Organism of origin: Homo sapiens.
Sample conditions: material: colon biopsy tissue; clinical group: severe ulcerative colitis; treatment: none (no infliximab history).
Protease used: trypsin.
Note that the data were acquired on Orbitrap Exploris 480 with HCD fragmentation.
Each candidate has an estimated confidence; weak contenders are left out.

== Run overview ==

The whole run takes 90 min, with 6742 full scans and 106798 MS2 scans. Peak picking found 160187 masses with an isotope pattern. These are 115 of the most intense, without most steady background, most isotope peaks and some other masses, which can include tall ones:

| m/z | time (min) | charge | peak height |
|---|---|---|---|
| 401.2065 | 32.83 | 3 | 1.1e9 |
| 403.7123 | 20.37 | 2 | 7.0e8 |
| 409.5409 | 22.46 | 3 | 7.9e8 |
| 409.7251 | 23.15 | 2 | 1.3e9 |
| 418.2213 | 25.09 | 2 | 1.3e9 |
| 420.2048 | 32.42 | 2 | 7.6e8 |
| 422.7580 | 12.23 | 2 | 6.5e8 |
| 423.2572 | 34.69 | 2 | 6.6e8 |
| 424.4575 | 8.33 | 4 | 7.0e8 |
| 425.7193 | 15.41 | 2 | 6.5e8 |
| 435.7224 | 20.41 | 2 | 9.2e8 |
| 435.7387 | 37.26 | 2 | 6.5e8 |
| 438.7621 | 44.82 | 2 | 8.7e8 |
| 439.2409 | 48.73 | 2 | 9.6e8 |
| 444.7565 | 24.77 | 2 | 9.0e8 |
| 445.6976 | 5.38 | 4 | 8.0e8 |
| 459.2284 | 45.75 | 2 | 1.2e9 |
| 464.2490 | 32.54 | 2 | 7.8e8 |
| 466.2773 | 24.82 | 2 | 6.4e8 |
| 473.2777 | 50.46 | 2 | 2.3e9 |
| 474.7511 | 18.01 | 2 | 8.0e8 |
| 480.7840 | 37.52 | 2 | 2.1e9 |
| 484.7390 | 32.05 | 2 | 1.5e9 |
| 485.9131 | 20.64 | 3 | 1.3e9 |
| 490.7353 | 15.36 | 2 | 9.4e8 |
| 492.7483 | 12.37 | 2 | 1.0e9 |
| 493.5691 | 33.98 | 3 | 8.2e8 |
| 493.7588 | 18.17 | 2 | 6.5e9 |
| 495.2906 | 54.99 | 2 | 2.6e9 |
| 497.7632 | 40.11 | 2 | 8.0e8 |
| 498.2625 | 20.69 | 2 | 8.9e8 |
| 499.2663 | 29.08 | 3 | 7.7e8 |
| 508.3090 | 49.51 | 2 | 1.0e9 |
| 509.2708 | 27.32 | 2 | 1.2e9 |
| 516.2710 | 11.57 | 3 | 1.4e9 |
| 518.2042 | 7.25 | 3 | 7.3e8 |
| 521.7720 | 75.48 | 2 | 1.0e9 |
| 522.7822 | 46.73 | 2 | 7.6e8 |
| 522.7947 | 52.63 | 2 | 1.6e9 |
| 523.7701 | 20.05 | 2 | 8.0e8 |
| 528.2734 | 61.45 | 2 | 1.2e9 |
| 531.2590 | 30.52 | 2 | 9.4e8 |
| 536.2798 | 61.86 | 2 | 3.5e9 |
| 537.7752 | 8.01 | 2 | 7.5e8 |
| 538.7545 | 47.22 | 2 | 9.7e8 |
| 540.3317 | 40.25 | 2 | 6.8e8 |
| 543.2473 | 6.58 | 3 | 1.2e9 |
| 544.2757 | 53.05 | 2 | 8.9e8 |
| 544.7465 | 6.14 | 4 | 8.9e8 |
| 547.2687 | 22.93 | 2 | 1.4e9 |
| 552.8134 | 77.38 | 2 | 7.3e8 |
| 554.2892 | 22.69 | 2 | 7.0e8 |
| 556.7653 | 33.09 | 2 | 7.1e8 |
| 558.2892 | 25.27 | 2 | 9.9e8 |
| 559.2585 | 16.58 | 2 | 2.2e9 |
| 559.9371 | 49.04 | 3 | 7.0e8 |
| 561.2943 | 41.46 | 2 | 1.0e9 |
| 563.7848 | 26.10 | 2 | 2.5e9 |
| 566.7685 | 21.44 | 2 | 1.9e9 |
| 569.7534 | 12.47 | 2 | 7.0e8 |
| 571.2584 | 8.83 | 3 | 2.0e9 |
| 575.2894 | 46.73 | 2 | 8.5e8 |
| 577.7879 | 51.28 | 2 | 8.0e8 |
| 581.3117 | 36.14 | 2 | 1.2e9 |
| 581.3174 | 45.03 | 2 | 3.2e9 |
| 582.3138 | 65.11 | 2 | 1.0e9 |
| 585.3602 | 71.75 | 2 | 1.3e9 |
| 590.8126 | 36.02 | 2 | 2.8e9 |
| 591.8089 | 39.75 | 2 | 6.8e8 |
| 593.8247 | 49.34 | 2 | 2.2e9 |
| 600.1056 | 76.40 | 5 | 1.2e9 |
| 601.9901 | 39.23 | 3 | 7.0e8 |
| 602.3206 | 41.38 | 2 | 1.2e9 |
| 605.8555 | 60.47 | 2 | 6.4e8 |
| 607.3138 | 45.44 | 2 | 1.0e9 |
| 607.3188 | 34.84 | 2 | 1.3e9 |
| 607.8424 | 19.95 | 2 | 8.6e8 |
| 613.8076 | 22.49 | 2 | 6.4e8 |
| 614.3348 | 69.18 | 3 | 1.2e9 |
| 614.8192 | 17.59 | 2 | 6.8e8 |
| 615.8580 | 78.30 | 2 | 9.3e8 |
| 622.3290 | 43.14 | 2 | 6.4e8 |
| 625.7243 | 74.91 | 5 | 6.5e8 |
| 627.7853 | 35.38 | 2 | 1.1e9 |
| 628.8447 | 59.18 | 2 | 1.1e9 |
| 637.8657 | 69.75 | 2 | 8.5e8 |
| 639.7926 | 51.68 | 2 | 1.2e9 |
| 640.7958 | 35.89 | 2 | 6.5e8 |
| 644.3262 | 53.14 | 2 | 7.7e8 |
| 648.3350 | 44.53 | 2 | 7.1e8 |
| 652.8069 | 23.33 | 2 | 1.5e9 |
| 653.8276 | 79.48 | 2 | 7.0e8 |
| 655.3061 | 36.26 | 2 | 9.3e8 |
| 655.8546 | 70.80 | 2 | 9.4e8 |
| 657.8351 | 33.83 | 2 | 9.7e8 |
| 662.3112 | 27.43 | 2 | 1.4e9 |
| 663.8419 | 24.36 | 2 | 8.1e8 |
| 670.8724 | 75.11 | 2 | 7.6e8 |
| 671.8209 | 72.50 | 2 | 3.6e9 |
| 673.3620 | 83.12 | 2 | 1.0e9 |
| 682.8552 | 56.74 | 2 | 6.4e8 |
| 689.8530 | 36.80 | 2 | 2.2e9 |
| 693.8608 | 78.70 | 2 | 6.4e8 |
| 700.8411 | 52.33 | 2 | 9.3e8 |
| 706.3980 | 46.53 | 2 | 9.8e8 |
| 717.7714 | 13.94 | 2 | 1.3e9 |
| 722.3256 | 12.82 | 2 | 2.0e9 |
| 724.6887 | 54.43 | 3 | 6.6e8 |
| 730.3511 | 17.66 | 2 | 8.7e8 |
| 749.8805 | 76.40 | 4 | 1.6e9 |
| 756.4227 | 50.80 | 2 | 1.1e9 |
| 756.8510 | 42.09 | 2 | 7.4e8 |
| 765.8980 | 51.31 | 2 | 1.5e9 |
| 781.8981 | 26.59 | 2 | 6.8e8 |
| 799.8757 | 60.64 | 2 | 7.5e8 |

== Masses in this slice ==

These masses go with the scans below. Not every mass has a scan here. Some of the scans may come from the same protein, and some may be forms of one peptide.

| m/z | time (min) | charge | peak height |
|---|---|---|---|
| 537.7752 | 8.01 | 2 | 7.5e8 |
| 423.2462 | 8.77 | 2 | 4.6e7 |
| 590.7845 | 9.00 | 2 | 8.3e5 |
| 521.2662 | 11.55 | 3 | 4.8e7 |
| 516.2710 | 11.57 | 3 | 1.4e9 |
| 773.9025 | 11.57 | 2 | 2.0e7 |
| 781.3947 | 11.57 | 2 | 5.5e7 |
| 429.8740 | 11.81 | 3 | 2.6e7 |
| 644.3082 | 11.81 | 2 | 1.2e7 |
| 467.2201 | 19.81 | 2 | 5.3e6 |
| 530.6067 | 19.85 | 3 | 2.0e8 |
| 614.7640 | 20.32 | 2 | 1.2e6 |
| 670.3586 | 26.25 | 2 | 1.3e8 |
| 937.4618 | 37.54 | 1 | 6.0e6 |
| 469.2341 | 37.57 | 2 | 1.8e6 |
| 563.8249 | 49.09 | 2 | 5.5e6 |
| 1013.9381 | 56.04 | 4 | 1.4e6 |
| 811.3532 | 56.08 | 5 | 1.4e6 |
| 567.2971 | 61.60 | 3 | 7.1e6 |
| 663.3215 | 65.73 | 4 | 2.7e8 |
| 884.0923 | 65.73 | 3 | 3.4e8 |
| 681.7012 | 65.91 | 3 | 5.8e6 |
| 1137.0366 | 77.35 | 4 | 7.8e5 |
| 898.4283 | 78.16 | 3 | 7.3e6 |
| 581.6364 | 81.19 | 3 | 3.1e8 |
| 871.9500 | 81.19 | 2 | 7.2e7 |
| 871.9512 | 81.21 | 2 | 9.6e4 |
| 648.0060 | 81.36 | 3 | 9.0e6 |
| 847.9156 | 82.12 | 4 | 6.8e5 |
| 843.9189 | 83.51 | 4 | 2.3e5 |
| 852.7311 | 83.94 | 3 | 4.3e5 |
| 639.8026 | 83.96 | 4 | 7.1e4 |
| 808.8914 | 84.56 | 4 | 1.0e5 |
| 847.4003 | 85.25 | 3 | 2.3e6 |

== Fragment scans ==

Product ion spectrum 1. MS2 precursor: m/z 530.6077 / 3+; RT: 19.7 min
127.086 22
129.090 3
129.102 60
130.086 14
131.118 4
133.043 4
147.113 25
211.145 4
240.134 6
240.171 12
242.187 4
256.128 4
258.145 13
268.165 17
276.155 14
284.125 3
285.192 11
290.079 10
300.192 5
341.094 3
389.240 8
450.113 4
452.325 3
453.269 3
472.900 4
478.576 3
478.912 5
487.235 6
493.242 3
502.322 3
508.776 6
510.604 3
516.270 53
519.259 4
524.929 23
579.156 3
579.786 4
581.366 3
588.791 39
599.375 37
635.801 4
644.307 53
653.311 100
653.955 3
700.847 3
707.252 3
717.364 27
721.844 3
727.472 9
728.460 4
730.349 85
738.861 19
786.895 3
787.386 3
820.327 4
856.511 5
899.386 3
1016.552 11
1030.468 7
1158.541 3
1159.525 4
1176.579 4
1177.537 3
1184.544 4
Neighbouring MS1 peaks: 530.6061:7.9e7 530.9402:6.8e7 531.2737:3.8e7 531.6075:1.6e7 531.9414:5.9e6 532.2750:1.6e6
Fragment annotation: [(129.10, "y1-H2O"), (130.09, "y1-NH3"), (133.04, "imm. C(cam)"), (147.11, "y1"), (211.15, "PL internal"), (258.15, "y2-H2O"), (268.17, "b2-NH3"), (276.16, "y2"), (285.19, "b2"), (290.08, "EC(+57.02) internal"), (300.19, "y5++"), (389.24, "y3"), (450.11, "EC(+57.02)C(+57.02) internal"), (452.33, "KPLL internal"), (453.27, "PLLE internal"), (502.32, "y4"), (508.78, "y8++"), (524.93, "precursor-NH3+++"), (579.16, "EC(+57.02)C(+57.02)E internal"), (579.79, "y9-H2O++"), (581.37, "y5-H2O"), (588.79, "y9++"), (599.38, "y5"), (644.31, "y10-H2O++"), (653.31, "y10++"), (727.47, "y6"), (730.35, "y11-NH3++"), (738.86, "y11++"), (856.51, "y7"), (1016.55, "y8"), (1176.58, "y9"), (1184.54, "b9-NH3")]
Plausible peptides:
* LK(+43.01)EC(+57.02)C(+57.02)EKPLLEK	90%
Protein: Albumin (ALB, P02768)

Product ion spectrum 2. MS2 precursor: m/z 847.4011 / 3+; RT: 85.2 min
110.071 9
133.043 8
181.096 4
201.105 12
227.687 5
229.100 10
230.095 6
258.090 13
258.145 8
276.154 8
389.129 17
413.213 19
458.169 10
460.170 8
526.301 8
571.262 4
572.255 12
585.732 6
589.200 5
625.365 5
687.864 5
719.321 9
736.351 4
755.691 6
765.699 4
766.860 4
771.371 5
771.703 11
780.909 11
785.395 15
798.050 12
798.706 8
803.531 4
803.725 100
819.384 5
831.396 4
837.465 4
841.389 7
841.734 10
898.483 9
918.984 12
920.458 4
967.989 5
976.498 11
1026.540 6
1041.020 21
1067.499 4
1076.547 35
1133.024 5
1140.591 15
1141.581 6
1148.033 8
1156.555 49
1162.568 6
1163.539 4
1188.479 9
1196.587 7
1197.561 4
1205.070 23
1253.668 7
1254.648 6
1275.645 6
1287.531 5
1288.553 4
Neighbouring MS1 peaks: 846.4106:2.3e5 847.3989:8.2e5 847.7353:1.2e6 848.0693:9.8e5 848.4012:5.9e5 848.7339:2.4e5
Fragment annotation: no assignments
Plausible peptides: no reliable match

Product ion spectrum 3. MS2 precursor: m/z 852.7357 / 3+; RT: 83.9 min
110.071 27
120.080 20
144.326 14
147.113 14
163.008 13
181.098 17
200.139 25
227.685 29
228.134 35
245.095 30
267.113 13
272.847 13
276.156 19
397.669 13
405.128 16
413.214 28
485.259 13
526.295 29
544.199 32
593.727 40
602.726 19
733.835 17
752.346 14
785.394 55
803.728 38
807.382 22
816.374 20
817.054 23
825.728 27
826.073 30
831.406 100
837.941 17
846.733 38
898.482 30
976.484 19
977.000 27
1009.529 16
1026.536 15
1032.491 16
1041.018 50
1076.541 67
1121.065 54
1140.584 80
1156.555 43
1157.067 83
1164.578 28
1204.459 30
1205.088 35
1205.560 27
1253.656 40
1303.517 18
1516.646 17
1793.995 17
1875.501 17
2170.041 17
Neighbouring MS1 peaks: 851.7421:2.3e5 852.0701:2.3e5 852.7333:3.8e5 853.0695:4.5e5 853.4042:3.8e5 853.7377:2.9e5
Fragment annotation: [(110.07, "imm. H"), (147.11, "y1"), (181.10, "b2-CH4SO"), (200.14, "LN-CO internal"), (228.13, "LN internal"), (245.10, "b2"), (276.16, "y2"), (405.13, "b3"), (413.21, "y3"), (526.30, "y4"), (785.39, "y6"), (803.73, "y20+++"), (831.41, "precursor-CH4SO+++"), (846.73, "precursor-H2O+++"), (898.48, "y7"), (976.48, "y16++"), (1009.53, "y8-NH3"), (1026.54, "y8"), (1032.49, "y17-NH3++"), (1041.02, "y17++"), (1076.54, "y18++"), (1140.58, "y9"), (1156.56, "y19++"), (1157.07, "y19++ isotope"), (1204.46, "b10"), (1205.09, "y20++"), (1205.56, "b20++"), (1253.66, "y10"), (1303.52, "b11")]
Plausible peptides:
* M(+15.99)PC(+57.02)AEDYLSVVLNQLC(+57.02)VLHEK plus a sodium ion in place of a proton (+21.982 Da), site not determined	75%
* MP(+15.99)C(+57.02)AEDYLSVVLNQLC(+57.02)VLHEK and a sodium ion in place of a proton (+21.982 Da), position not fixed by the fragments	15%
The site of the modification is ambiguous.
Protein: Albumin (ALB, P02768)

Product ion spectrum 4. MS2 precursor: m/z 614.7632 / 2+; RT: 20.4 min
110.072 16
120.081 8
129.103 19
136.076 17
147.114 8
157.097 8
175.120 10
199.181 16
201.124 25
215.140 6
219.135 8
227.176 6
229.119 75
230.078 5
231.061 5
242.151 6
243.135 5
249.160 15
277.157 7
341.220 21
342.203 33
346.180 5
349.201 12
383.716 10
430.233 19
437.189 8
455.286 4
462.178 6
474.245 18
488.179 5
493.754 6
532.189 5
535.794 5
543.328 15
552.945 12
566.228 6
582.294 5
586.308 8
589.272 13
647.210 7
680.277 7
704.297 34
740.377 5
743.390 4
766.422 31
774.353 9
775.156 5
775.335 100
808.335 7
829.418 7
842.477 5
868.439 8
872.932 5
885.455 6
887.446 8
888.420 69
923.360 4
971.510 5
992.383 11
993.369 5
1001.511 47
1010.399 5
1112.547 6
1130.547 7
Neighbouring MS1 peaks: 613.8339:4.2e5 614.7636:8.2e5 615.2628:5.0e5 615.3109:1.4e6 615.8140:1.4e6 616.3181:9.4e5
Fragment annotation: [(136.08, "imm. Y"), (201.12, "y2-H2O"), (219.14, "y2"), (249.16, "a2"), (277.16, "b2"), (437.19, "b3"), (566.23, "b4"), (680.28, "b5"), (808.34, "b6"), (923.36, "b7"), (992.38, "b8-H2O"), (993.37, "b8-NH3"), (1010.40, "b8")]
Plausible peptides:
* YIC(+57.02)ENQDSIS	90%
Protein: Albumin (ALB, P02768)

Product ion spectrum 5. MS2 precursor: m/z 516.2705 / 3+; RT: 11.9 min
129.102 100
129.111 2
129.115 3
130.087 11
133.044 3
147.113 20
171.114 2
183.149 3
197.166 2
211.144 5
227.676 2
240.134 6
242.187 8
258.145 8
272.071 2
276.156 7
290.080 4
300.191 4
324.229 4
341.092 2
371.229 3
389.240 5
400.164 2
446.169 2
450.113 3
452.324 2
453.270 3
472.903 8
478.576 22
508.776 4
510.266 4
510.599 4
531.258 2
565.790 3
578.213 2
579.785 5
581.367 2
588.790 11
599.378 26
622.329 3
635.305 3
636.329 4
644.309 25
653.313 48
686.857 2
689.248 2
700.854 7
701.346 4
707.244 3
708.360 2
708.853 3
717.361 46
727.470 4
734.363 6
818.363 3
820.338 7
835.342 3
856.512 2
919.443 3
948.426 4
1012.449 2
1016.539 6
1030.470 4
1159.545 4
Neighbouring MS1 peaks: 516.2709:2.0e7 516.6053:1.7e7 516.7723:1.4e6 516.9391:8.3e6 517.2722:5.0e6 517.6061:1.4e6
Relative to scan 1, this peptide measures about 43.01 Da lighter. Recurring here: that scan's y5, y5++, y6, y7, y8, y8++, y9++ and y10++. Shifted by that mass, divided by the ion's charge: that scan's b2 to 242.19, y11++ to 717.36.
Fragment annotation: [(129.10, "y1-H2O"), (130.09, "y1-NH3"), (133.04, "imm. C(cam)"), (147.11, "y1"), (183.15, "PL-CO internal"), (211.14, "PL internal"), (242.19, "b2"), (258.15, "y2-H2O"), (272.07, "EC(+57.02)-H2O internal"), (276.16, "y2"), (290.08, "EC(+57.02) internal"), (300.19, "y5++"), (324.23, "PLL internal"), (371.23, "b3"), (389.24, "y3"), (450.11, "EC(+57.02)C(+57.02) internal"), (452.32, "KPLL internal"), (453.27, "PLLE internal"), (478.58, "y11+++"), (508.78, "y8++"), (510.27, "precursor-H2O+++"), (510.60, "precursor-NH3+++"), (531.26, "b4"), (579.79, "b9++"), (581.37, "y5-H2O"), (588.79, "y9++"), (599.38, "y5"), (636.33, "b10++"), (644.31, "y10-H2O++"), (653.31, "y10++"), (700.85, "b11++"), (708.36, "y11-H2O++"), (708.85, "y11-NH3++"), (717.36, "y11++"), (727.47, "y6"), (820.34, "b6"), (856.51, "y7"), (948.43, "b7"), (1016.54, "y8"), (1159.55, "y9-NH3")]
Plausible peptides:
* LKEC(+57.02)C(+57.02)EKPLLEK	99%
Protein: Albumin (ALB, P02768)

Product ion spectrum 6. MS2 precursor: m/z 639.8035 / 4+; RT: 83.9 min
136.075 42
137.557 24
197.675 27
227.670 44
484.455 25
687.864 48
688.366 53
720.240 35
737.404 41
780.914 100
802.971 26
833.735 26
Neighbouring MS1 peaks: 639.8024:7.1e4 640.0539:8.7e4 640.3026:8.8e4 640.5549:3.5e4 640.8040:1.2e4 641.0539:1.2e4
Fragment annotation: [(136.08, "imm. Y"), (687.86, "y11++"), (688.37, "y11++ isotope"), (720.24, "b6"), (737.40, "y12++"), (780.91, "y13++")]
Plausible peptides:
* M(+15.99)PC(+57.02)AEDYLSVVLNQLC(+57.02)VLHEK with a sodium ion in place of a proton (+21.982 Da) (unlocalised)	30%
* MP(+15.99)C(+57.02)AEDYLSVVLNQLC(+57.02)VLHEK + a sodium ion in place of a proton (+21.982 Da) (site open)	5%
The site of the modification is ambiguous.
Protein: Albumin (ALB, P02768), if the peptide is right

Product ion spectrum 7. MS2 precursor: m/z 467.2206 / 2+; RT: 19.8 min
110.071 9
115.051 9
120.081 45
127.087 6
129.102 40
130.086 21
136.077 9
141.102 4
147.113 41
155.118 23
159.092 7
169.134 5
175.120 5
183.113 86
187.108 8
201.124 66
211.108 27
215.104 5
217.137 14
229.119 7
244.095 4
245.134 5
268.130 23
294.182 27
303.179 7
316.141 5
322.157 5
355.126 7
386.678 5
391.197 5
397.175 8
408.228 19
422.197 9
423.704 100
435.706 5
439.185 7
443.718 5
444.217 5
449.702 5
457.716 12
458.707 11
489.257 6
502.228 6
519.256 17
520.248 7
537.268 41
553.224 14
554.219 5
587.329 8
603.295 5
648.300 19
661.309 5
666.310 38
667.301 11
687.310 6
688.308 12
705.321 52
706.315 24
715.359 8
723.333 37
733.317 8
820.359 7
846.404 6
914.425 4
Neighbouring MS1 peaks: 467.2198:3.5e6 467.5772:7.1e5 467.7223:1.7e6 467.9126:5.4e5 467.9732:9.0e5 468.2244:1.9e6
Fragment annotation: [(120.08, "imm. F"), (129.10, "y1-H2O"), (130.09, "y1-NH3"), (147.11, "y1"), (183.11, "a2"), (211.11, "b2"), (244.10, "EN internal"), (268.13, "b3"), (294.18, "y2"), (391.20, "y3-NH3"), (397.18, "b4"), (408.23, "y3"), (458.71, "precursor-NH3++"), (519.26, "y4-H2O"), (537.27, "y4"), (648.30, "y5-H2O"), (666.31, "y5"), (705.32, "y6-H2O"), (723.33, "y6")]
Plausible peptides:
* D(-18.01)LGEENFK	85%
Protein: Albumin (ALB, P02768)

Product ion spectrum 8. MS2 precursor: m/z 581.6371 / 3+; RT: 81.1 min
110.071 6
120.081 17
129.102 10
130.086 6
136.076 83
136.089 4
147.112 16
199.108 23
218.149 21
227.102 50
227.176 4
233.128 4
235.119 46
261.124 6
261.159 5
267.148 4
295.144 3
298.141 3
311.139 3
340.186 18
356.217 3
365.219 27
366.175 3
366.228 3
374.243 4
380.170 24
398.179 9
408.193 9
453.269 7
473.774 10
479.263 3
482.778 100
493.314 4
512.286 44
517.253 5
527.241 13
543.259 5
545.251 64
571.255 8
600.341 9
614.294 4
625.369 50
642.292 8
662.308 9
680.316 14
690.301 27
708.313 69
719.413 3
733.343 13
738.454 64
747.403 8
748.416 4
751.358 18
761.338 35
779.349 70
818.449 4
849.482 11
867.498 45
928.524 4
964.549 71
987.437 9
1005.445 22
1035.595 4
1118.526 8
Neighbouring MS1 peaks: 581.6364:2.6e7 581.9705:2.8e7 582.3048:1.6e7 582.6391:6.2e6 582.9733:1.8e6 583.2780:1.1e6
Fragment annotation: [(110.07, "imm. H"), (120.08, "imm. F"), (129.10, "y1-H2O"), (130.09, "y1-NH3"), (136.08, "imm. Y"), (147.11, "y1"), (199.11, "PE-CO internal"), (218.15, "y2"), (227.10, "PE internal"), (227.18, "LL internal"), (233.13, "PY-CO internal"), (235.12, "b2"), (261.12, "PY internal"), (261.16, "LF internal"), (267.15, "FF-CO internal"), (295.14, "FF internal"), (298.14, "APE internal"), (311.14, "YF internal"), (340.19, "PEL internal"), (356.22, "ELL internal"), (365.22, "y3"), (374.24, "LLF internal"), (380.17, "b3-H2O"), (398.18, "b3"), (408.19, "PYF internal"), (453.27, "PELL internal"), (473.77, "y8-H2O++"), (479.26, "LFFA internal"), (482.78, "y8++"), (512.29, "y4"), (517.25, "a4"), (527.24, "b4-H2O"), (545.25, "b4"), (571.26, "PYFY internal"), (600.34, "PELLF internal"), (625.37, "y5"), (642.29, "PYFYA internal"), (680.32, "a5"), (690.30, "b5-H2O"), (708.31, "b5"), (738.45, "y6"), (747.40, "PELLFF internal"), (751.36, "a6"), (761.34, "b6-H2O"), (779.35, "b6"), (849.48, "y7-H2O"), (867.50, "y7"), (964.55, "y8"), (987.44, "b8-H2O"), (1005.45, "b8"), (1035.60, "y9"), (1118.53, "b9")]
Plausible peptides:
* HPYFYAPELLFFAK	99%
Protein: Albumin (ALB, P02768)

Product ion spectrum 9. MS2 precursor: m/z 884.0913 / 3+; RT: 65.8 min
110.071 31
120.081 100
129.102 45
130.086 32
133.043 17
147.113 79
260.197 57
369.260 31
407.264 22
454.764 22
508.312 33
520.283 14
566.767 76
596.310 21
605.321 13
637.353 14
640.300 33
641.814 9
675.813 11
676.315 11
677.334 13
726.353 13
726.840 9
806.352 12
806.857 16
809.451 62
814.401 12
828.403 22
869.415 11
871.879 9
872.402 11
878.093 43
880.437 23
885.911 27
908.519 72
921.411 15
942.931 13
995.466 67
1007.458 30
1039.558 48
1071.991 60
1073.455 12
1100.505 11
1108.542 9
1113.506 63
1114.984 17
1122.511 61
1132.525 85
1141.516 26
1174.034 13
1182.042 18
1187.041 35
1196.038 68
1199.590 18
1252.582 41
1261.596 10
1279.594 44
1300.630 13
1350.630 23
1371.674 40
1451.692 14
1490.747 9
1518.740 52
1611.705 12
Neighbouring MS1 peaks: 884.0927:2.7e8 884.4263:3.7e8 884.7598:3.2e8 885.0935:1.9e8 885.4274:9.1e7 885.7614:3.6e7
Fragment annotation: [(110.07, "imm. H"), (120.08, "imm. F"), (129.10, "y1-H2O"), (130.09, "y1-NH3"), (133.04, "imm. C(cam)"), (147.11, "y1"), (260.20, "y2"), (369.26, "b3"), (407.26, "y3"), (454.76, "b8++"), (508.31, "y4"), (520.28, "b9++"), (566.77, "y9++"), (637.35, "y5"), (640.30, "y10++"), (641.81, "b11-H2O++"), (675.81, "y11++"), (676.32, "y11++ isotope"), (677.33, "b12-H2O++"), (806.35, "y13++"), (806.86, "y13++ isotope"), (809.45, "b7"), (828.40, "b14++"), (871.88, "y14++"), (878.09, "precursor-H2O+++"), (880.44, "y7"), (885.91, "b15++"), (908.52, "b8"), (921.41, "y15++"), (942.93, "b16++"), (995.47, "y8"), (1007.46, "b17++"), (1039.56, "b9"), (1071.99, "b18++"), (1113.51, "b19-H2O++"), (1122.51, "b19++"), (1132.53, "y9"), (1141.52, "y19++"), (1187.04, "b20-H2O++"), (1196.04, "b20++"), (1199.59, "b10"), (1252.58, "b21++"), (1279.59, "y10"), (1300.63, "b11"), (1350.63, "y11"), (1371.67, "b12"), (1490.75, "a13"), (1518.74, "b13"), (1611.71, "y13")]
Plausible peptides:
* LVRPEVDVMC(+57.02)TAFHDNEETFLK	99%
Protein: Albumin (ALB, P02768)

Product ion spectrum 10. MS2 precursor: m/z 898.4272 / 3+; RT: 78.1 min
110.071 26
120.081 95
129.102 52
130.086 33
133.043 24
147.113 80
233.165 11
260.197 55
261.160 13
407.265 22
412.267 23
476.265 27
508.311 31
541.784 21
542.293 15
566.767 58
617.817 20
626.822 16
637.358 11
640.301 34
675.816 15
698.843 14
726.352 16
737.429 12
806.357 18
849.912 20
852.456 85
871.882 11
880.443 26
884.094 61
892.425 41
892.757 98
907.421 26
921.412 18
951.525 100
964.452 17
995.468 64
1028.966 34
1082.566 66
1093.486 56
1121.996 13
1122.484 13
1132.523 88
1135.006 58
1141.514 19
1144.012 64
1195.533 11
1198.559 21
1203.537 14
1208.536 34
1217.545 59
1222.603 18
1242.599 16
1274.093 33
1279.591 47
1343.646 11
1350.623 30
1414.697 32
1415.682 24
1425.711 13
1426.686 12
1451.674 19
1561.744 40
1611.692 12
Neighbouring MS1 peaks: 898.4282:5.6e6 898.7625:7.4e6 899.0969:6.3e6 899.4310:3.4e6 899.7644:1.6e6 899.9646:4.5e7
Fragment annotation: no assignments
Plausible peptides: no confident match

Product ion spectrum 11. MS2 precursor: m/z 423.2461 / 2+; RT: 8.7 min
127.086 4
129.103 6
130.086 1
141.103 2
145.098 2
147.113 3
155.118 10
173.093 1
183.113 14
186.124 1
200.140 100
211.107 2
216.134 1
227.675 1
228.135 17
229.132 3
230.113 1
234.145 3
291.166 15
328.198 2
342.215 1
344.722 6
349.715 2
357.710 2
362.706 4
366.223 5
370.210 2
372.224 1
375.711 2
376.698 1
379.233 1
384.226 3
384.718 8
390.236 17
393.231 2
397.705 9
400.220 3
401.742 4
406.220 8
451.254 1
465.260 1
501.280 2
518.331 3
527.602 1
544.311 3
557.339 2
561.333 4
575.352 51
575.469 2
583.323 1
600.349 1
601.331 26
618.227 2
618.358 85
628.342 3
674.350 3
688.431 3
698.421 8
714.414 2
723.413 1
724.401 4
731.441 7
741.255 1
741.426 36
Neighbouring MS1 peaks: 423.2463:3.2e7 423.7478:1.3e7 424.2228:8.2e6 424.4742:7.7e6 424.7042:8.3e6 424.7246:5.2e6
Fragment annotation: [(129.10, "y1-H2O"), (130.09, "y1-NH3"), (147.11, "y1"), (200.14, "a2"), (211.11, "b2-NH3"), (216.13, "y2-H2O"), (228.14, "b2"), (234.15, "y2"), (291.17, "y3"), (328.20, "GK(+43.01)V internal"), (342.22, "LGK(+43.01) internal"), (357.71, "y7-NH3++"), (366.22, "y7++"), (372.22, "y4-H2O"), (390.24, "y4"), (544.31, "y5-NH3"), (561.33, "y5"), (600.35, "y6-H2O"), (601.33, "y6-NH3"), (618.36, "y6"), (714.41, "y7-NH3"), (731.44, "y7")]
Plausible peptides:
* NLGK(+43.01)VGSK	90%
Protein: Albumin (ALB, P02768)

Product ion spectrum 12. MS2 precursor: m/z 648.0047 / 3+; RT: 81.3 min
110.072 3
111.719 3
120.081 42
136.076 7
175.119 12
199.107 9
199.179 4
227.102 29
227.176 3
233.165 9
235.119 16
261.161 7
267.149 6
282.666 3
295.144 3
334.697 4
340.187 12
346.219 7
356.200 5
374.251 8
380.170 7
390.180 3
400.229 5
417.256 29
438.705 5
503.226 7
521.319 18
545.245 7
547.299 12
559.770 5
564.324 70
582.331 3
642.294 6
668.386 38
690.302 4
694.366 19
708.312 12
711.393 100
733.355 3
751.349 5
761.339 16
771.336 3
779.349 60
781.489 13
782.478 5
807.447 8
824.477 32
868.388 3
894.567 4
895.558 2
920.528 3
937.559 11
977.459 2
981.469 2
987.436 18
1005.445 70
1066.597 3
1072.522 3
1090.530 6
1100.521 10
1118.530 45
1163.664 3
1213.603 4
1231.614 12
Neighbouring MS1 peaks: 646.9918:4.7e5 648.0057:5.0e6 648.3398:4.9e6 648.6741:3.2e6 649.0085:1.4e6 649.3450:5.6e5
Relative to scan 8, the neutral mass is about 199.10 Da heavier. The peaks in common include scan 8's b2, b4, b5, b6, b8 and b9. Moved by the same mass: scan 8's y1 to 346.22 (y2 here), y2 to 417.26 (y3 here), y3 to 564.32 (y4 here), y4 to 711.39 (y5 here), y5 to 824.48 (y6 here).
Fragment annotation: [(110.07, "imm. H"), (120.08, "imm. F"), (136.08, "imm. Y"), (175.12, "y1"), (199.11, "PE-CO internal"), (199.18, "LL-CO internal"), (227.10, "PE internal"), (227.18, "LL internal"), (233.17, "LF-CO internal"), (235.12, "b2"), (261.16, "LF internal"), (267.15, "FF-CO internal"), (282.67, "y4++"), (295.14, "FF internal"), (340.19, "PEL internal"), (346.22, "y2"), (356.20, "y5++"), (380.17, "b3-H2O"), (390.18, "b6++"), (400.23, "y3-NH3"), (417.26, "y3"), (438.71, "b7++"), (503.23, "b8++"), (545.25, "b4"), (547.30, "y4-NH3"), (559.77, "b9++"), (564.32, "y4"), (582.33, "y9++"), (642.29, "PYFYA internal"), (690.30, "b5-H2O"), (694.37, "y5-NH3"), (708.31, "b5"), (711.39, "y5"), (761.34, "b6-H2O"), (779.35, "b6"), (807.45, "y6-NH3"), (824.48, "y6"), (920.53, "y7-NH3"), (937.56, "y7"), (987.44, "b8-H2O"), (1005.45, "b8"), (1066.60, "y8"), (1090.53, "a9"), (1100.52, "b9-H2O"), (1118.53, "b9"), (1163.66, "y9"), (1213.60, "b10-H2O"), (1231.61, "b10")]
Plausible peptides:
* HPYFYAPELLFFAK(+43.01)R	90%
Protein: Albumin (ALB, P02768)

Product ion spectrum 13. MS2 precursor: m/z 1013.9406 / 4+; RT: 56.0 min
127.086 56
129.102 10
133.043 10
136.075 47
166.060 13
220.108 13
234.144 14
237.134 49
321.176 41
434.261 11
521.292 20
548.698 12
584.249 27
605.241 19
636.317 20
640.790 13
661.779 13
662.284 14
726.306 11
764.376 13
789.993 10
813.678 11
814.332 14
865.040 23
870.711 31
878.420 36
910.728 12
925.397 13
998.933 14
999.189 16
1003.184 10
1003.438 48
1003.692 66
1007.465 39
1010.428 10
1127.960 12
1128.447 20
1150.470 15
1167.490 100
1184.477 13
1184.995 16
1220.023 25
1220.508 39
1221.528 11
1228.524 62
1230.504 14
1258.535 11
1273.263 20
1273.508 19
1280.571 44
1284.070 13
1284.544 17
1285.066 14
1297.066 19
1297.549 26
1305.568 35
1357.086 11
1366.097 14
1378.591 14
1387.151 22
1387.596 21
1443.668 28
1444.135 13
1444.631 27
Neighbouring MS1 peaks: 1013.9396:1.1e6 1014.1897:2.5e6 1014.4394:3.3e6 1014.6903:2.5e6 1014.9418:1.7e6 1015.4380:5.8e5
Fragment annotation: [(129.10, "y1-H2O"), (133.04, "imm. C(cam)"), (136.08, "imm. Y"), (234.14, "y2"), (237.13, "b2"), (321.18, "y3"), (434.26, "y4"), (521.29, "y5"), (548.70, "b9++"), (584.25, "y10++"), (605.24, "b10++"), (636.32, "y6"), (640.79, "y11++"), (661.78, "b11++"), (662.28, "b11++ isotope"), (726.31, "b12++"), (764.38, "y7"), (789.99, "b20+++"), (813.68, "b21+++"), (870.71, "b22+++"), (878.42, "y8"), (1007.47, "y9"), (1127.96, "b19++"), (1150.47, "y10-NH3"), (1167.49, "y10"), (1184.48, "b20++"), (1220.02, "b21++"), (1280.57, "y11"), (1305.57, "b22++"), (1357.09, "y23-H2O++"), (1366.10, "y23++"), (1378.59, "b23-NH3++")]
Plausible peptides:
* VHTEC(+57.02)C(+57.02)HGDLLEC(+57.02)ADDRADLAK(+43.01)YIC(+57.02)ENQDSISSK	90%
Protein: Albumin (ALB, P02768)

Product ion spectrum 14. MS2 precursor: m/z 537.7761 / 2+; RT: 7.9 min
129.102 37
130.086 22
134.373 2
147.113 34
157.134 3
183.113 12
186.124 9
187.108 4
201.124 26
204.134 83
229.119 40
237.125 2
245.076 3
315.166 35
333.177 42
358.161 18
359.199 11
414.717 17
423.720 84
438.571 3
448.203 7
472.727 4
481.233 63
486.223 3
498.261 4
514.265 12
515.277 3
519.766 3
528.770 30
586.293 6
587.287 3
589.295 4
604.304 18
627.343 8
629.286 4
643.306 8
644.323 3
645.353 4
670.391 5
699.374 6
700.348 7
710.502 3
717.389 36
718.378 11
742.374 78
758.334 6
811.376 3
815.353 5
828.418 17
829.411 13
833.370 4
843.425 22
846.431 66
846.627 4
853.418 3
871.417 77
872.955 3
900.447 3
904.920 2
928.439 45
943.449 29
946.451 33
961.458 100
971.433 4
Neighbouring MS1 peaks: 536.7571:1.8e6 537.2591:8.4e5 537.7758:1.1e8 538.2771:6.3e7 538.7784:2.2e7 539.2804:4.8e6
Fragment annotation: [(129.10, "y1-H2O"), (130.09, "y1-NH3"), (147.11, "y1"), (186.12, "y2-H2O"), (187.11, "y2-NH3"), (201.12, "a2"), (204.13, "y2"), (229.12, "b2"), (245.08, "DE internal"), (315.17, "y3-H2O"), (333.18, "y3"), (358.16, "b3"), (359.20, "y6++"), (414.72, "y7-H2O++"), (423.72, "y7++"), (448.20, "y4"), (481.23, "y8++"), (514.27, "DELR internal"), (528.77, "precursor-H2O++"), (586.29, "y5-H2O"), (604.30, "y5"), (627.34, "b5"), (699.37, "y6-H2O"), (717.39, "y6"), (742.37, "b6"), (828.42, "y7-H2O"), (829.41, "y7-NH3"), (843.43, "a7"), (846.43, "y7"), (871.42, "b7"), (900.45, "a8"), (928.44, "b8"), (943.45, "y8-H2O"), (961.46, "y8")]
Plausible peptides:
* LDELRDEGK	99%
Protein: Albumin (ALB, P02768)

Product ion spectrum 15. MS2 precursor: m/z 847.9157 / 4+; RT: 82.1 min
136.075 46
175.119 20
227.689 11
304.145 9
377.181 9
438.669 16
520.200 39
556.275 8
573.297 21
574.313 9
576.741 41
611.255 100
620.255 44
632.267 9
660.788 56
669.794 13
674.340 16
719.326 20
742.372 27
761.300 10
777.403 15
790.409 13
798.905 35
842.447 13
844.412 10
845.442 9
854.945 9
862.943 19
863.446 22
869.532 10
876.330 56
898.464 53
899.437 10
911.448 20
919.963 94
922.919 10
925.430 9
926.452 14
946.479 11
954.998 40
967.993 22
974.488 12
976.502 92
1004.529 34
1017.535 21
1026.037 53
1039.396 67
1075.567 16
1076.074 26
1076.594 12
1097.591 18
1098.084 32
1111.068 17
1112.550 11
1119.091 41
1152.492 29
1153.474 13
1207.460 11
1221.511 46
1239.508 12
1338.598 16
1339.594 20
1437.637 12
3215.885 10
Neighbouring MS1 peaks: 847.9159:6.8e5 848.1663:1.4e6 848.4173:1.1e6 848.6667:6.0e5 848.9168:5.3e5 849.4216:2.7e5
Fragment annotation: [(136.08, "imm. Y"), (175.12, "y1"), (304.15, "b2"), (377.18, "y3"), (438.67, "b7++"), (520.20, "b8++"), (556.28, "y9++"), (573.30, "y5"), (576.74, "b9++"), (611.26, "b10-H2O++"), (620.26, "b10++"), (632.27, "b5"), (660.79, "b11-H2O++"), (669.79, "b11++"), (674.34, "y6"), (719.33, "b12++"), (742.37, "y12++"), (761.30, "b6"), (790.41, "y13-NH3++"), (798.91, "y13++"), (845.44, "y7"), (862.94, "y14++"), (863.45, "y14++ isotope"), (876.33, "b7"), (911.45, "y15-NH3++"), (919.96, "y15++"), (967.99, "y16-NH3++"), (974.49, "y8"), (976.50, "y16++"), (1017.54, "y17-NH3++"), (1026.04, "y17++"), (1039.40, "b8"), (1075.57, "y18++"), (1076.07, "y18++ isotope"), (1119.09, "y19++"), (1152.49, "b9"), (1221.51, "b10-H2O"), (1239.51, "b10"), (1338.60, "b11"), (1339.59, "b11 isotope"), (1437.64, "b12")]
Plausible peptides:
* RM(+15.99)PC(+57.02)AEDYLSVVLNQLC(+57.02)VLHEK(+43.01)TPVSDR	80%
* RMP(+15.99)C(+57.02)AEDYLSVVLNQLC(+57.02)VLHEK(+43.01)TPVSDR	10%
The site of the modification is ambiguous.
Protein: Albumin (ALB, P02768)

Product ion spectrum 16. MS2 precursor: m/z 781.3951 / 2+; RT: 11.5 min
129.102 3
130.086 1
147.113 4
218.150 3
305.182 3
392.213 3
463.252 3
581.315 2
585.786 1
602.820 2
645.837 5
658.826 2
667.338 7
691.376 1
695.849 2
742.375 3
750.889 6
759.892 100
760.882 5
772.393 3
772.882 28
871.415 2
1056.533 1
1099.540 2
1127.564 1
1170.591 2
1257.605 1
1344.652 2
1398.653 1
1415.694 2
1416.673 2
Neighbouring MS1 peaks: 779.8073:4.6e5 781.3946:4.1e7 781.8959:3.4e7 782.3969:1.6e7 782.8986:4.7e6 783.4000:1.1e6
Compared with scan 14, the neutral mass is about 487.24 Da heavier. Recurring here: scan 14's b6, b7 and y1. Shifted by that mass, divided by the ion's charge: that scan's b8 to 1415.69 (b13 here), y2 to 691.38 (y7 here), y6++ to 602.82 (y11++ here), y7++ to 667.34 (y12++ here).
Fragment annotation: [(129.10, "y1-H2O"), (130.09, "y1-NH3"), (147.11, "y1"), (218.15, "y2"), (305.18, "y3"), (392.21, "y4"), (463.25, "y5"), (585.79, "b10++"), (602.82, "y11++"), (658.83, "y12-NH3++"), (667.34, "y12++"), (691.38, "y7"), (742.38, "b6"), (772.39, "precursor-H2O++"), (772.88, "precursor-NH3++"), (871.42, "b7"), (1099.54, "b9"), (1170.59, "b10"), (1257.61, "b11"), (1344.65, "b12"), (1398.65, "b13-NH3"), (1415.69, "b13")]
Plausible peptides:
* LDELRDEGK(+43.01)ASSAK	90%
Protein: Albumin (ALB, P02768)

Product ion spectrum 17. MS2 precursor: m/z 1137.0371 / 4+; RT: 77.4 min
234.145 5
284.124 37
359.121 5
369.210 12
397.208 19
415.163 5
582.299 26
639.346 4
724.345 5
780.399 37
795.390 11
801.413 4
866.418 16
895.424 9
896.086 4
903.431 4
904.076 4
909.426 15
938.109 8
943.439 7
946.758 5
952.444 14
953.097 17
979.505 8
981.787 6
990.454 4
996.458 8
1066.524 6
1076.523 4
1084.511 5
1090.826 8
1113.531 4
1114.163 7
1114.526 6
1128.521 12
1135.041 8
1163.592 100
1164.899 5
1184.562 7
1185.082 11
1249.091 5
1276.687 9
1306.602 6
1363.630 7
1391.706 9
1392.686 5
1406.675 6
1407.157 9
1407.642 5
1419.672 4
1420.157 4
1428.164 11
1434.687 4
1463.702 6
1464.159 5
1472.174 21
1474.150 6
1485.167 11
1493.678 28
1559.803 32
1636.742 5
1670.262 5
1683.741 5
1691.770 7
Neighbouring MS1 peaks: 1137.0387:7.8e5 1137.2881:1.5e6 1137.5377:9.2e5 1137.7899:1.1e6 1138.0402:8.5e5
Fragment annotation: [(234.15, "y2"), (284.12, "PAD internal"), (359.12, "END internal"), (369.21, "PSLA internal"), (397.21, "b3-NH3"), (415.16, "MPAD internal"), (582.30, "y11++"), (724.35, "y6"), (780.40, "y15++"), (795.39, "y7"), (866.42, "y8"), (909.43, "b22+++"), (952.44, "b23+++"), (979.51, "y9"), (1066.52, "y10"), (1135.04, "b18++"), (1163.59, "y11"), (1184.56, "b19++"), (1249.09, "b20++"), (1276.69, "y12"), (1363.63, "b22++"), (1391.71, "y13"), (1428.16, "b23++"), (1485.17, "b24-NH3++"), (1493.68, "b24++"), (1559.80, "y15"), (1691.77, "b28++")]
Plausible peptides:
* LK(+43.01)EC(+57.02)C(+57.02)EKPLLEKSHC(+57.02)IAEVENDEMPADLPSLAADFVESK	20%
* LKEC(+57.02)C(+57.02)EKPLLEK(+43.01)SHC(+57.02)IAEVENDEMPADLPSLAADFVESK	10%
The site of the modification is ambiguous.
Protein: Albumin (ALB, P02768), if the peptide is right

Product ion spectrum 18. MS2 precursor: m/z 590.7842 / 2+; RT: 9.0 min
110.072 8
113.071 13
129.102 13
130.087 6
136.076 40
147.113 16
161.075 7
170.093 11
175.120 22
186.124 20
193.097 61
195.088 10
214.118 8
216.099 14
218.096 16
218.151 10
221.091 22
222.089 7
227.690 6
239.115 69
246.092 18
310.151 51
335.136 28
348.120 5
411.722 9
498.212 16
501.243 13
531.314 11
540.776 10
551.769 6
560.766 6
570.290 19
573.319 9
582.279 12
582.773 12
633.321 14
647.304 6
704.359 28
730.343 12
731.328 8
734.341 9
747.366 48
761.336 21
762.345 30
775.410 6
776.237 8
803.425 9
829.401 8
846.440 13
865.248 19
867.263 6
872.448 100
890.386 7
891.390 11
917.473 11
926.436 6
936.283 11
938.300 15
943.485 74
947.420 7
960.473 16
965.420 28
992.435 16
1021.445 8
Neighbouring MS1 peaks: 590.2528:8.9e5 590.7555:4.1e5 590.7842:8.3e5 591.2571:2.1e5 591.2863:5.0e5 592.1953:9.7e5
Fragment annotation: [(129.10, "y1-H2O"), (130.09, "y1-NH3"), (136.08, "imm. Y"), (147.11, "y1"), (193.10, "a2"), (218.15, "y2"), (221.09, "b2"), (335.14, "b3"), (633.32, "y5"), (730.34, "y6-NH3"), (747.37, "y6"), (829.40, "y7-NH3"), (846.44, "y7"), (960.47, "y8")]
Plausible peptides:
* GYNVNDEK(+43.01)AK	90%
Protein: Brain acid soluble protein 1 (BASP1, P80723)

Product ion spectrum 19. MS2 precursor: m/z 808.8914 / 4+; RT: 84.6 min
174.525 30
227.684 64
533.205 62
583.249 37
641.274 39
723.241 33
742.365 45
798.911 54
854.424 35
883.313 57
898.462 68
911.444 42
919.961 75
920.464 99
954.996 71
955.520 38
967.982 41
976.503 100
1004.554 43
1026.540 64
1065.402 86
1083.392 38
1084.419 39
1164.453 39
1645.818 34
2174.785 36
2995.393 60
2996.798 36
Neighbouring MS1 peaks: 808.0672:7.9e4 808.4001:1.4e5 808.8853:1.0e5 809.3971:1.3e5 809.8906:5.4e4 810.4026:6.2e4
Fragment annotation: no assignments
Plausible peptides: no reliable match

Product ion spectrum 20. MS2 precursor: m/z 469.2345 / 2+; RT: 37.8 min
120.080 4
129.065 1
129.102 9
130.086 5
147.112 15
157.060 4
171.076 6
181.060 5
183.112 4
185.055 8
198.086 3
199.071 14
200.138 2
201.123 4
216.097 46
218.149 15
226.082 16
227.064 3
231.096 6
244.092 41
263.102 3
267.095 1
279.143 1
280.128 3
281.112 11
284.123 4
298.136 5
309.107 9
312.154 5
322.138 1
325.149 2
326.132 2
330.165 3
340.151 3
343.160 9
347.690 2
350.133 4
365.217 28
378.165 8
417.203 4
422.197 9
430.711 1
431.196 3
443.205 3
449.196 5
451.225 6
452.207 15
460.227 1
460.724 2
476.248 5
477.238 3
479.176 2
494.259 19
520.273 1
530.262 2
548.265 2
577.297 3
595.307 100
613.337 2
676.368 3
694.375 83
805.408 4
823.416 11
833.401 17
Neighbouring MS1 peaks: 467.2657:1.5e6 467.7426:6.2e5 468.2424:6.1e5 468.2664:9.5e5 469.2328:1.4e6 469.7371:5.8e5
Fragment annotation: [(120.08, "imm. F"), (129.10, "y1-H2O"), (130.09, "y1-NH3"), (147.11, "y1"), (200.14, "y2-H2O"), (201.12, "y2-NH3"), (216.10, "a2"), (218.15, "y2"), (226.08, "b2-H2O"), (227.06, "b2-NH3"), (231.10, "TE internal"), (244.09, "b2"), (312.15, "EVT-H2O internal"), (325.15, "b3-H2O"), (326.13, "b3-NH3"), (330.17, "EVT internal"), (343.16, "b3"), (347.69, "y6++"), (365.22, "y3"), (378.17, "TEF internal"), (460.23, "precursor-H2O++"), (460.72, "precursor-NH3++"), (476.25, "y4-H2O"), (494.26, "y4"), (577.30, "y5-H2O"), (595.31, "y5"), (676.37, "y6-H2O"), (694.38, "y6"), (805.41, "y7-H2O"), (823.42, "y7")]
Plausible peptides:
* NEVTEFAK	99%
Protein: Albumin (ALB, P02768)

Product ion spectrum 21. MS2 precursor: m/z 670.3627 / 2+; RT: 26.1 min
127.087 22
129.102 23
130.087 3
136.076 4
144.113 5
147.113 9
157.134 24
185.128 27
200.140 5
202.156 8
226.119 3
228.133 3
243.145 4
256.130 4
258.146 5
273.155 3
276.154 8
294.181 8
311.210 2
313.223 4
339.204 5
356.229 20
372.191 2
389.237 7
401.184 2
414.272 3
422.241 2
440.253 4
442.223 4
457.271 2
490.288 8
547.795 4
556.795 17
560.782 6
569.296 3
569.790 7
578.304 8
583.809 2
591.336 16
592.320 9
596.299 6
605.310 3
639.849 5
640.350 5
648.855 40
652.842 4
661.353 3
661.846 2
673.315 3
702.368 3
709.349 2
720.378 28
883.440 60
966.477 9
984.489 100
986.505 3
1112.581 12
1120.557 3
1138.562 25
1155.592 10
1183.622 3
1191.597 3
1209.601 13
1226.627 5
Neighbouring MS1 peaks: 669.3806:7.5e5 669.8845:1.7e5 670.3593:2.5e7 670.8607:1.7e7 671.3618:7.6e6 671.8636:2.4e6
Fragment annotation: [(129.10, "y1-H2O"), (130.09, "y1-NH3"), (136.08, "imm. Y"), (147.11, "y1"), (157.13, "a2"), (185.13, "b2"), (243.15, "AK(+43.01) internal"), (258.15, "y2-H2O"), (273.16, "K(+43.01)T internal"), (276.15, "y2"), (339.20, "b3-NH3"), (356.23, "b3"), (389.24, "y3"), (440.25, "b4-NH3"), (442.22, "y7++"), (490.29, "y4"), (569.30, "y9-H2O++"), (569.79, "y9-NH3++"), (578.30, "y9++"), (591.34, "y5"), (661.35, "precursor-H2O++"), (661.85, "precursor-NH3++"), (702.37, "y6-H2O"), (720.38, "y6"), (883.44, "y7"), (966.48, "y8-H2O"), (984.49, "y8"), (1138.56, "y9-NH3"), (1155.59, "y9"), (1209.60, "y10-NH3"), (1226.63, "y10")]
Plausible peptides:
* LAK(+43.01)TYETTLEK	90%
Protein: Albumin (ALB, P02768)

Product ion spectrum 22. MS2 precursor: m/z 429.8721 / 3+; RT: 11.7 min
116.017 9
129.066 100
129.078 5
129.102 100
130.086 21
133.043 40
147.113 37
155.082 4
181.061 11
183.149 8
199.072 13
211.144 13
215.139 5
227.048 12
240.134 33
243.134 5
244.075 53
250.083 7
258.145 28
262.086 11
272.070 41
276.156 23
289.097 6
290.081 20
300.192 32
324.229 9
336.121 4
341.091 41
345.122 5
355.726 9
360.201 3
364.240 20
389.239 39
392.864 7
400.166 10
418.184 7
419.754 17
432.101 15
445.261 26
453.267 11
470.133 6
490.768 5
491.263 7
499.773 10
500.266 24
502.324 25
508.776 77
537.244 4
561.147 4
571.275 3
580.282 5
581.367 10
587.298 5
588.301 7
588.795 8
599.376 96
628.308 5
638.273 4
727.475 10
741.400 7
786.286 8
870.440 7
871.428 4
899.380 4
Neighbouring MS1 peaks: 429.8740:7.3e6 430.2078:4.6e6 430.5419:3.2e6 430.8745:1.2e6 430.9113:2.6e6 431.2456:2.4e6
Compared with scan 5, the neutral mass is about 259.20 Da lighter. The peaks in common include that scan's y1, y2, y3, y5, y5++ and y6. Shifted by that mass: that scan's b6 to 561.15 (b4 here).
Fragment annotation: [(129.10, "y1-H2O"), (130.09, "y1-NH3"), (133.04, "imm. C(cam)"), (147.11, "y1"), (183.15, "PL-CO internal"), (211.14, "PL internal"), (215.14, "LE-CO internal"), (240.13, "E(-18.01)K internal"), (243.13, "LE internal"), (258.15, "y2-H2O"), (262.09, "a2"), (272.07, "b2-H2O"), (276.16, "y2"), (290.08, "b2"), (300.19, "y5++"), (324.23, "PLL internal"), (336.12, "b5-H2O++"), (345.12, "b5++"), (355.73, "y6-NH3++"), (364.24, "y6++"), (389.24, "y3"), (400.17, "C(+57.02)E(-18.01)K internal"), (419.75, "y7++"), (432.10, "b3-H2O"), (490.77, "y8-H2O++"), (491.26, "y8-NH3++"), (499.77, "y8++"), (502.32, "y4"), (561.15, "b4"), (571.28, "y9-NH3++"), (581.37, "y5-H2O"), (599.38, "y5"), (727.48, "y6"), (786.29, "b6"), (899.38, "b7")]
Plausible peptides:
* EC(+57.02)C(+57.02)E(-18.01)KPLLEK	90%
Protein: Albumin (ALB, P02768)

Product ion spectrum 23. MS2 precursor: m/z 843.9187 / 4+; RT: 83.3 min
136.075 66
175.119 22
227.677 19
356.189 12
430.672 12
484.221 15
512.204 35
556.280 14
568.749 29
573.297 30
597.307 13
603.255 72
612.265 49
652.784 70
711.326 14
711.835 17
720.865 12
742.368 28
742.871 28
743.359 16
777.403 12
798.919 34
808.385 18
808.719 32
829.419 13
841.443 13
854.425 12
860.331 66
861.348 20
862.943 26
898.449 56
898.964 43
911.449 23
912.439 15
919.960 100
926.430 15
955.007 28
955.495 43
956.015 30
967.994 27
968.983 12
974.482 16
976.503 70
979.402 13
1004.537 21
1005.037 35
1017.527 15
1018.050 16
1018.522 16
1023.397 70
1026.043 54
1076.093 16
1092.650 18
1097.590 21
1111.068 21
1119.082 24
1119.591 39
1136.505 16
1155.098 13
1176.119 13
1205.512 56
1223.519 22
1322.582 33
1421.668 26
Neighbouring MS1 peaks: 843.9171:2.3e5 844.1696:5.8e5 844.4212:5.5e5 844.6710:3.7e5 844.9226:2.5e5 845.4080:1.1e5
Fragment annotation: [(136.08, "imm. Y"), (175.12, "y1"), (356.19, "LNQ internal"), (430.67, "b7++"), (512.20, "b8++"), (556.28, "y9++"), (568.75, "b9++"), (573.30, "y5"), (603.26, "b10-H2O++"), (612.27, "b10++"), (652.78, "b11-H2O++"), (711.33, "b12++"), (742.37, "y12++"), (742.87, "y12++ isotope"), (798.92, "y13++"), (854.43, "y14-NH3++"), (860.33, "b7"), (862.94, "y14++"), (911.45, "y15-NH3++"), (919.96, "y15++"), (967.99, "y16-NH3++"), (974.48, "y8"), (976.50, "y16++"), (1017.53, "y17-NH3++"), (1023.40, "b8"), (1026.04, "y17++"), (1119.08, "y19++"), (1119.59, "y19++ isotope"), (1136.51, "b9"), (1205.51, "b10-H2O"), (1223.52, "b10"), (1322.58, "b11"), (1421.67, "b12")]
Plausible peptides:
* RMPC(+57.02)AEDYLSVVLNQLC(+57.02)VLHEK(+43.01)TPVSDR	75%
Protein: Albumin (ALB, P02768), if the peptide is right

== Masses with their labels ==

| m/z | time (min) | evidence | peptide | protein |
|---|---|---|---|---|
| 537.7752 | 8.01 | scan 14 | LDELRDEGK | ALB |
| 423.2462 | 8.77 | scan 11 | NLGK(+43.01)VGSK | ALB |
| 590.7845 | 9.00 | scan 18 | GYNVNDEK(+43.01)AK | BASP1 |
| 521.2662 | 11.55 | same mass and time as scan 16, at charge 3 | LDELRDEGK(+43.01)ASSAK | ALB |
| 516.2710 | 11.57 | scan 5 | LKEC(+57.02)C(+57.02)EKPLLEK | ALB |
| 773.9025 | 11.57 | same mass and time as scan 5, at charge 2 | LKEC(+57.02)C(+57.02)EKPLLEK | ALB |
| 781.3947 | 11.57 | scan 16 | LDELRDEGK(+43.01)ASSAK | ALB |
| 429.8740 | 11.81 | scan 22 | EC(+57.02)C(+57.02)E(-18.01)KPLLEK | ALB |
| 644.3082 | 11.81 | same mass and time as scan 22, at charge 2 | EC(+57.02)C(+57.02)E(-18.01)KPLLEK | ALB |
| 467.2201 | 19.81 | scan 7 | D(-18.01)LGEENFK | ALB |
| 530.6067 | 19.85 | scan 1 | LK(+43.01)EC(+57.02)C(+57.02)EKPLLEK | ALB |
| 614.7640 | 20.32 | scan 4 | YIC(+57.02)ENQDSIS | ALB |
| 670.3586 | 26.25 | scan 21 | LAK(+43.01)TYETTLEK | ALB |
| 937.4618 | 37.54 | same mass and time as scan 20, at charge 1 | NEVTEFAK | ALB |
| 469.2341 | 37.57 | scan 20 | NEVTEFAK | ALB |
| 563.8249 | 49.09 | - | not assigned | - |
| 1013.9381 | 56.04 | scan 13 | VHTEC(+57.02)C(+57.02)HGDLLEC(+57.02)ADDRADLAK(+43.01)YIC(+57.02)ENQDSISSK | ALB |
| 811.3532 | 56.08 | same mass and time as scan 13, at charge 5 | VHTEC(+57.02)C(+57.02)HGDLLEC(+57.02)ADDRADLAK(+43.01)YIC(+57.02)ENQDSISSK | ALB |
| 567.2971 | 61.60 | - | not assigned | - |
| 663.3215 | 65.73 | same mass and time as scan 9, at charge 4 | LVRPEVDVMC(+57.02)TAFHDNEETFLK | ALB |
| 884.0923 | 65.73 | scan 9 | LVRPEVDVMC(+57.02)TAFHDNEETFLK | ALB |
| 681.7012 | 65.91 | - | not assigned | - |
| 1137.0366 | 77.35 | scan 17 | LK(+43.01)EC(+57.02)C(+57.02)EKPLLEKSHC(+57.02)IAEVENDEMPADLPSLAADFVESK (only a guess) | ALB, if the peptide is right |
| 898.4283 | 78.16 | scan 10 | not assigned | - |
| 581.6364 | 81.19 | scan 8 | HPYFYAPELLFFAK | ALB |
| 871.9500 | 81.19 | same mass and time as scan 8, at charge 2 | HPYFYAPELLFFAK | ALB |
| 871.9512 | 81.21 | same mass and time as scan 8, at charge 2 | HPYFYAPELLFFAK | ALB |
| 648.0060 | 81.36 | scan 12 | HPYFYAPELLFFAK(+43.01)R | ALB |
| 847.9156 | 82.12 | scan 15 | RM(+15.99)PC(+57.02)AEDYLSVVLNQLC(+57.02)VLHEK(+43.01)TPVSDR (site uncertain) | ALB |
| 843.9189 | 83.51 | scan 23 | RMPC(+57.02)AEDYLSVVLNQLC(+57.02)VLHEK(+43.01)TPVSDR (uncertain) | ALB, if the peptide is right |
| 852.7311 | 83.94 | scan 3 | M(+15.99)PC(+57.02)AEDYLSVVLNQLC(+57.02)VLHEK, carrying a sodium ion in place of a proton (+21.982 Da) at an undetermined site (site uncertain) | ALB |
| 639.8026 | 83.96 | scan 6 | M(+15.99)PC(+57.02)AEDYLSVVLNQLC(+57.02)VLHEK + a sodium ion in place of a proton (+21.982 Da) (site open) (only a guess) | ALB, if the peptide is right |
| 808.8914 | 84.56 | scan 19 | not assigned | - |
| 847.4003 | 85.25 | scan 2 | not assigned | - |

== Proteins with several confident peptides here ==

- Scans 1, 3, 4, 5, 7, 8, 9, 11, 12, 13, 14, 15, 16, 20, 21 and 22: 15 peptides of Albumin (ALB, P02768). These scans cover residues 37-44, 68-75, 139-160, 170-184, 206-219, 265-310, 373-383, 453-460 and 469-496 of its 609 residues. Scans 6, 17 and 23 may belong here too.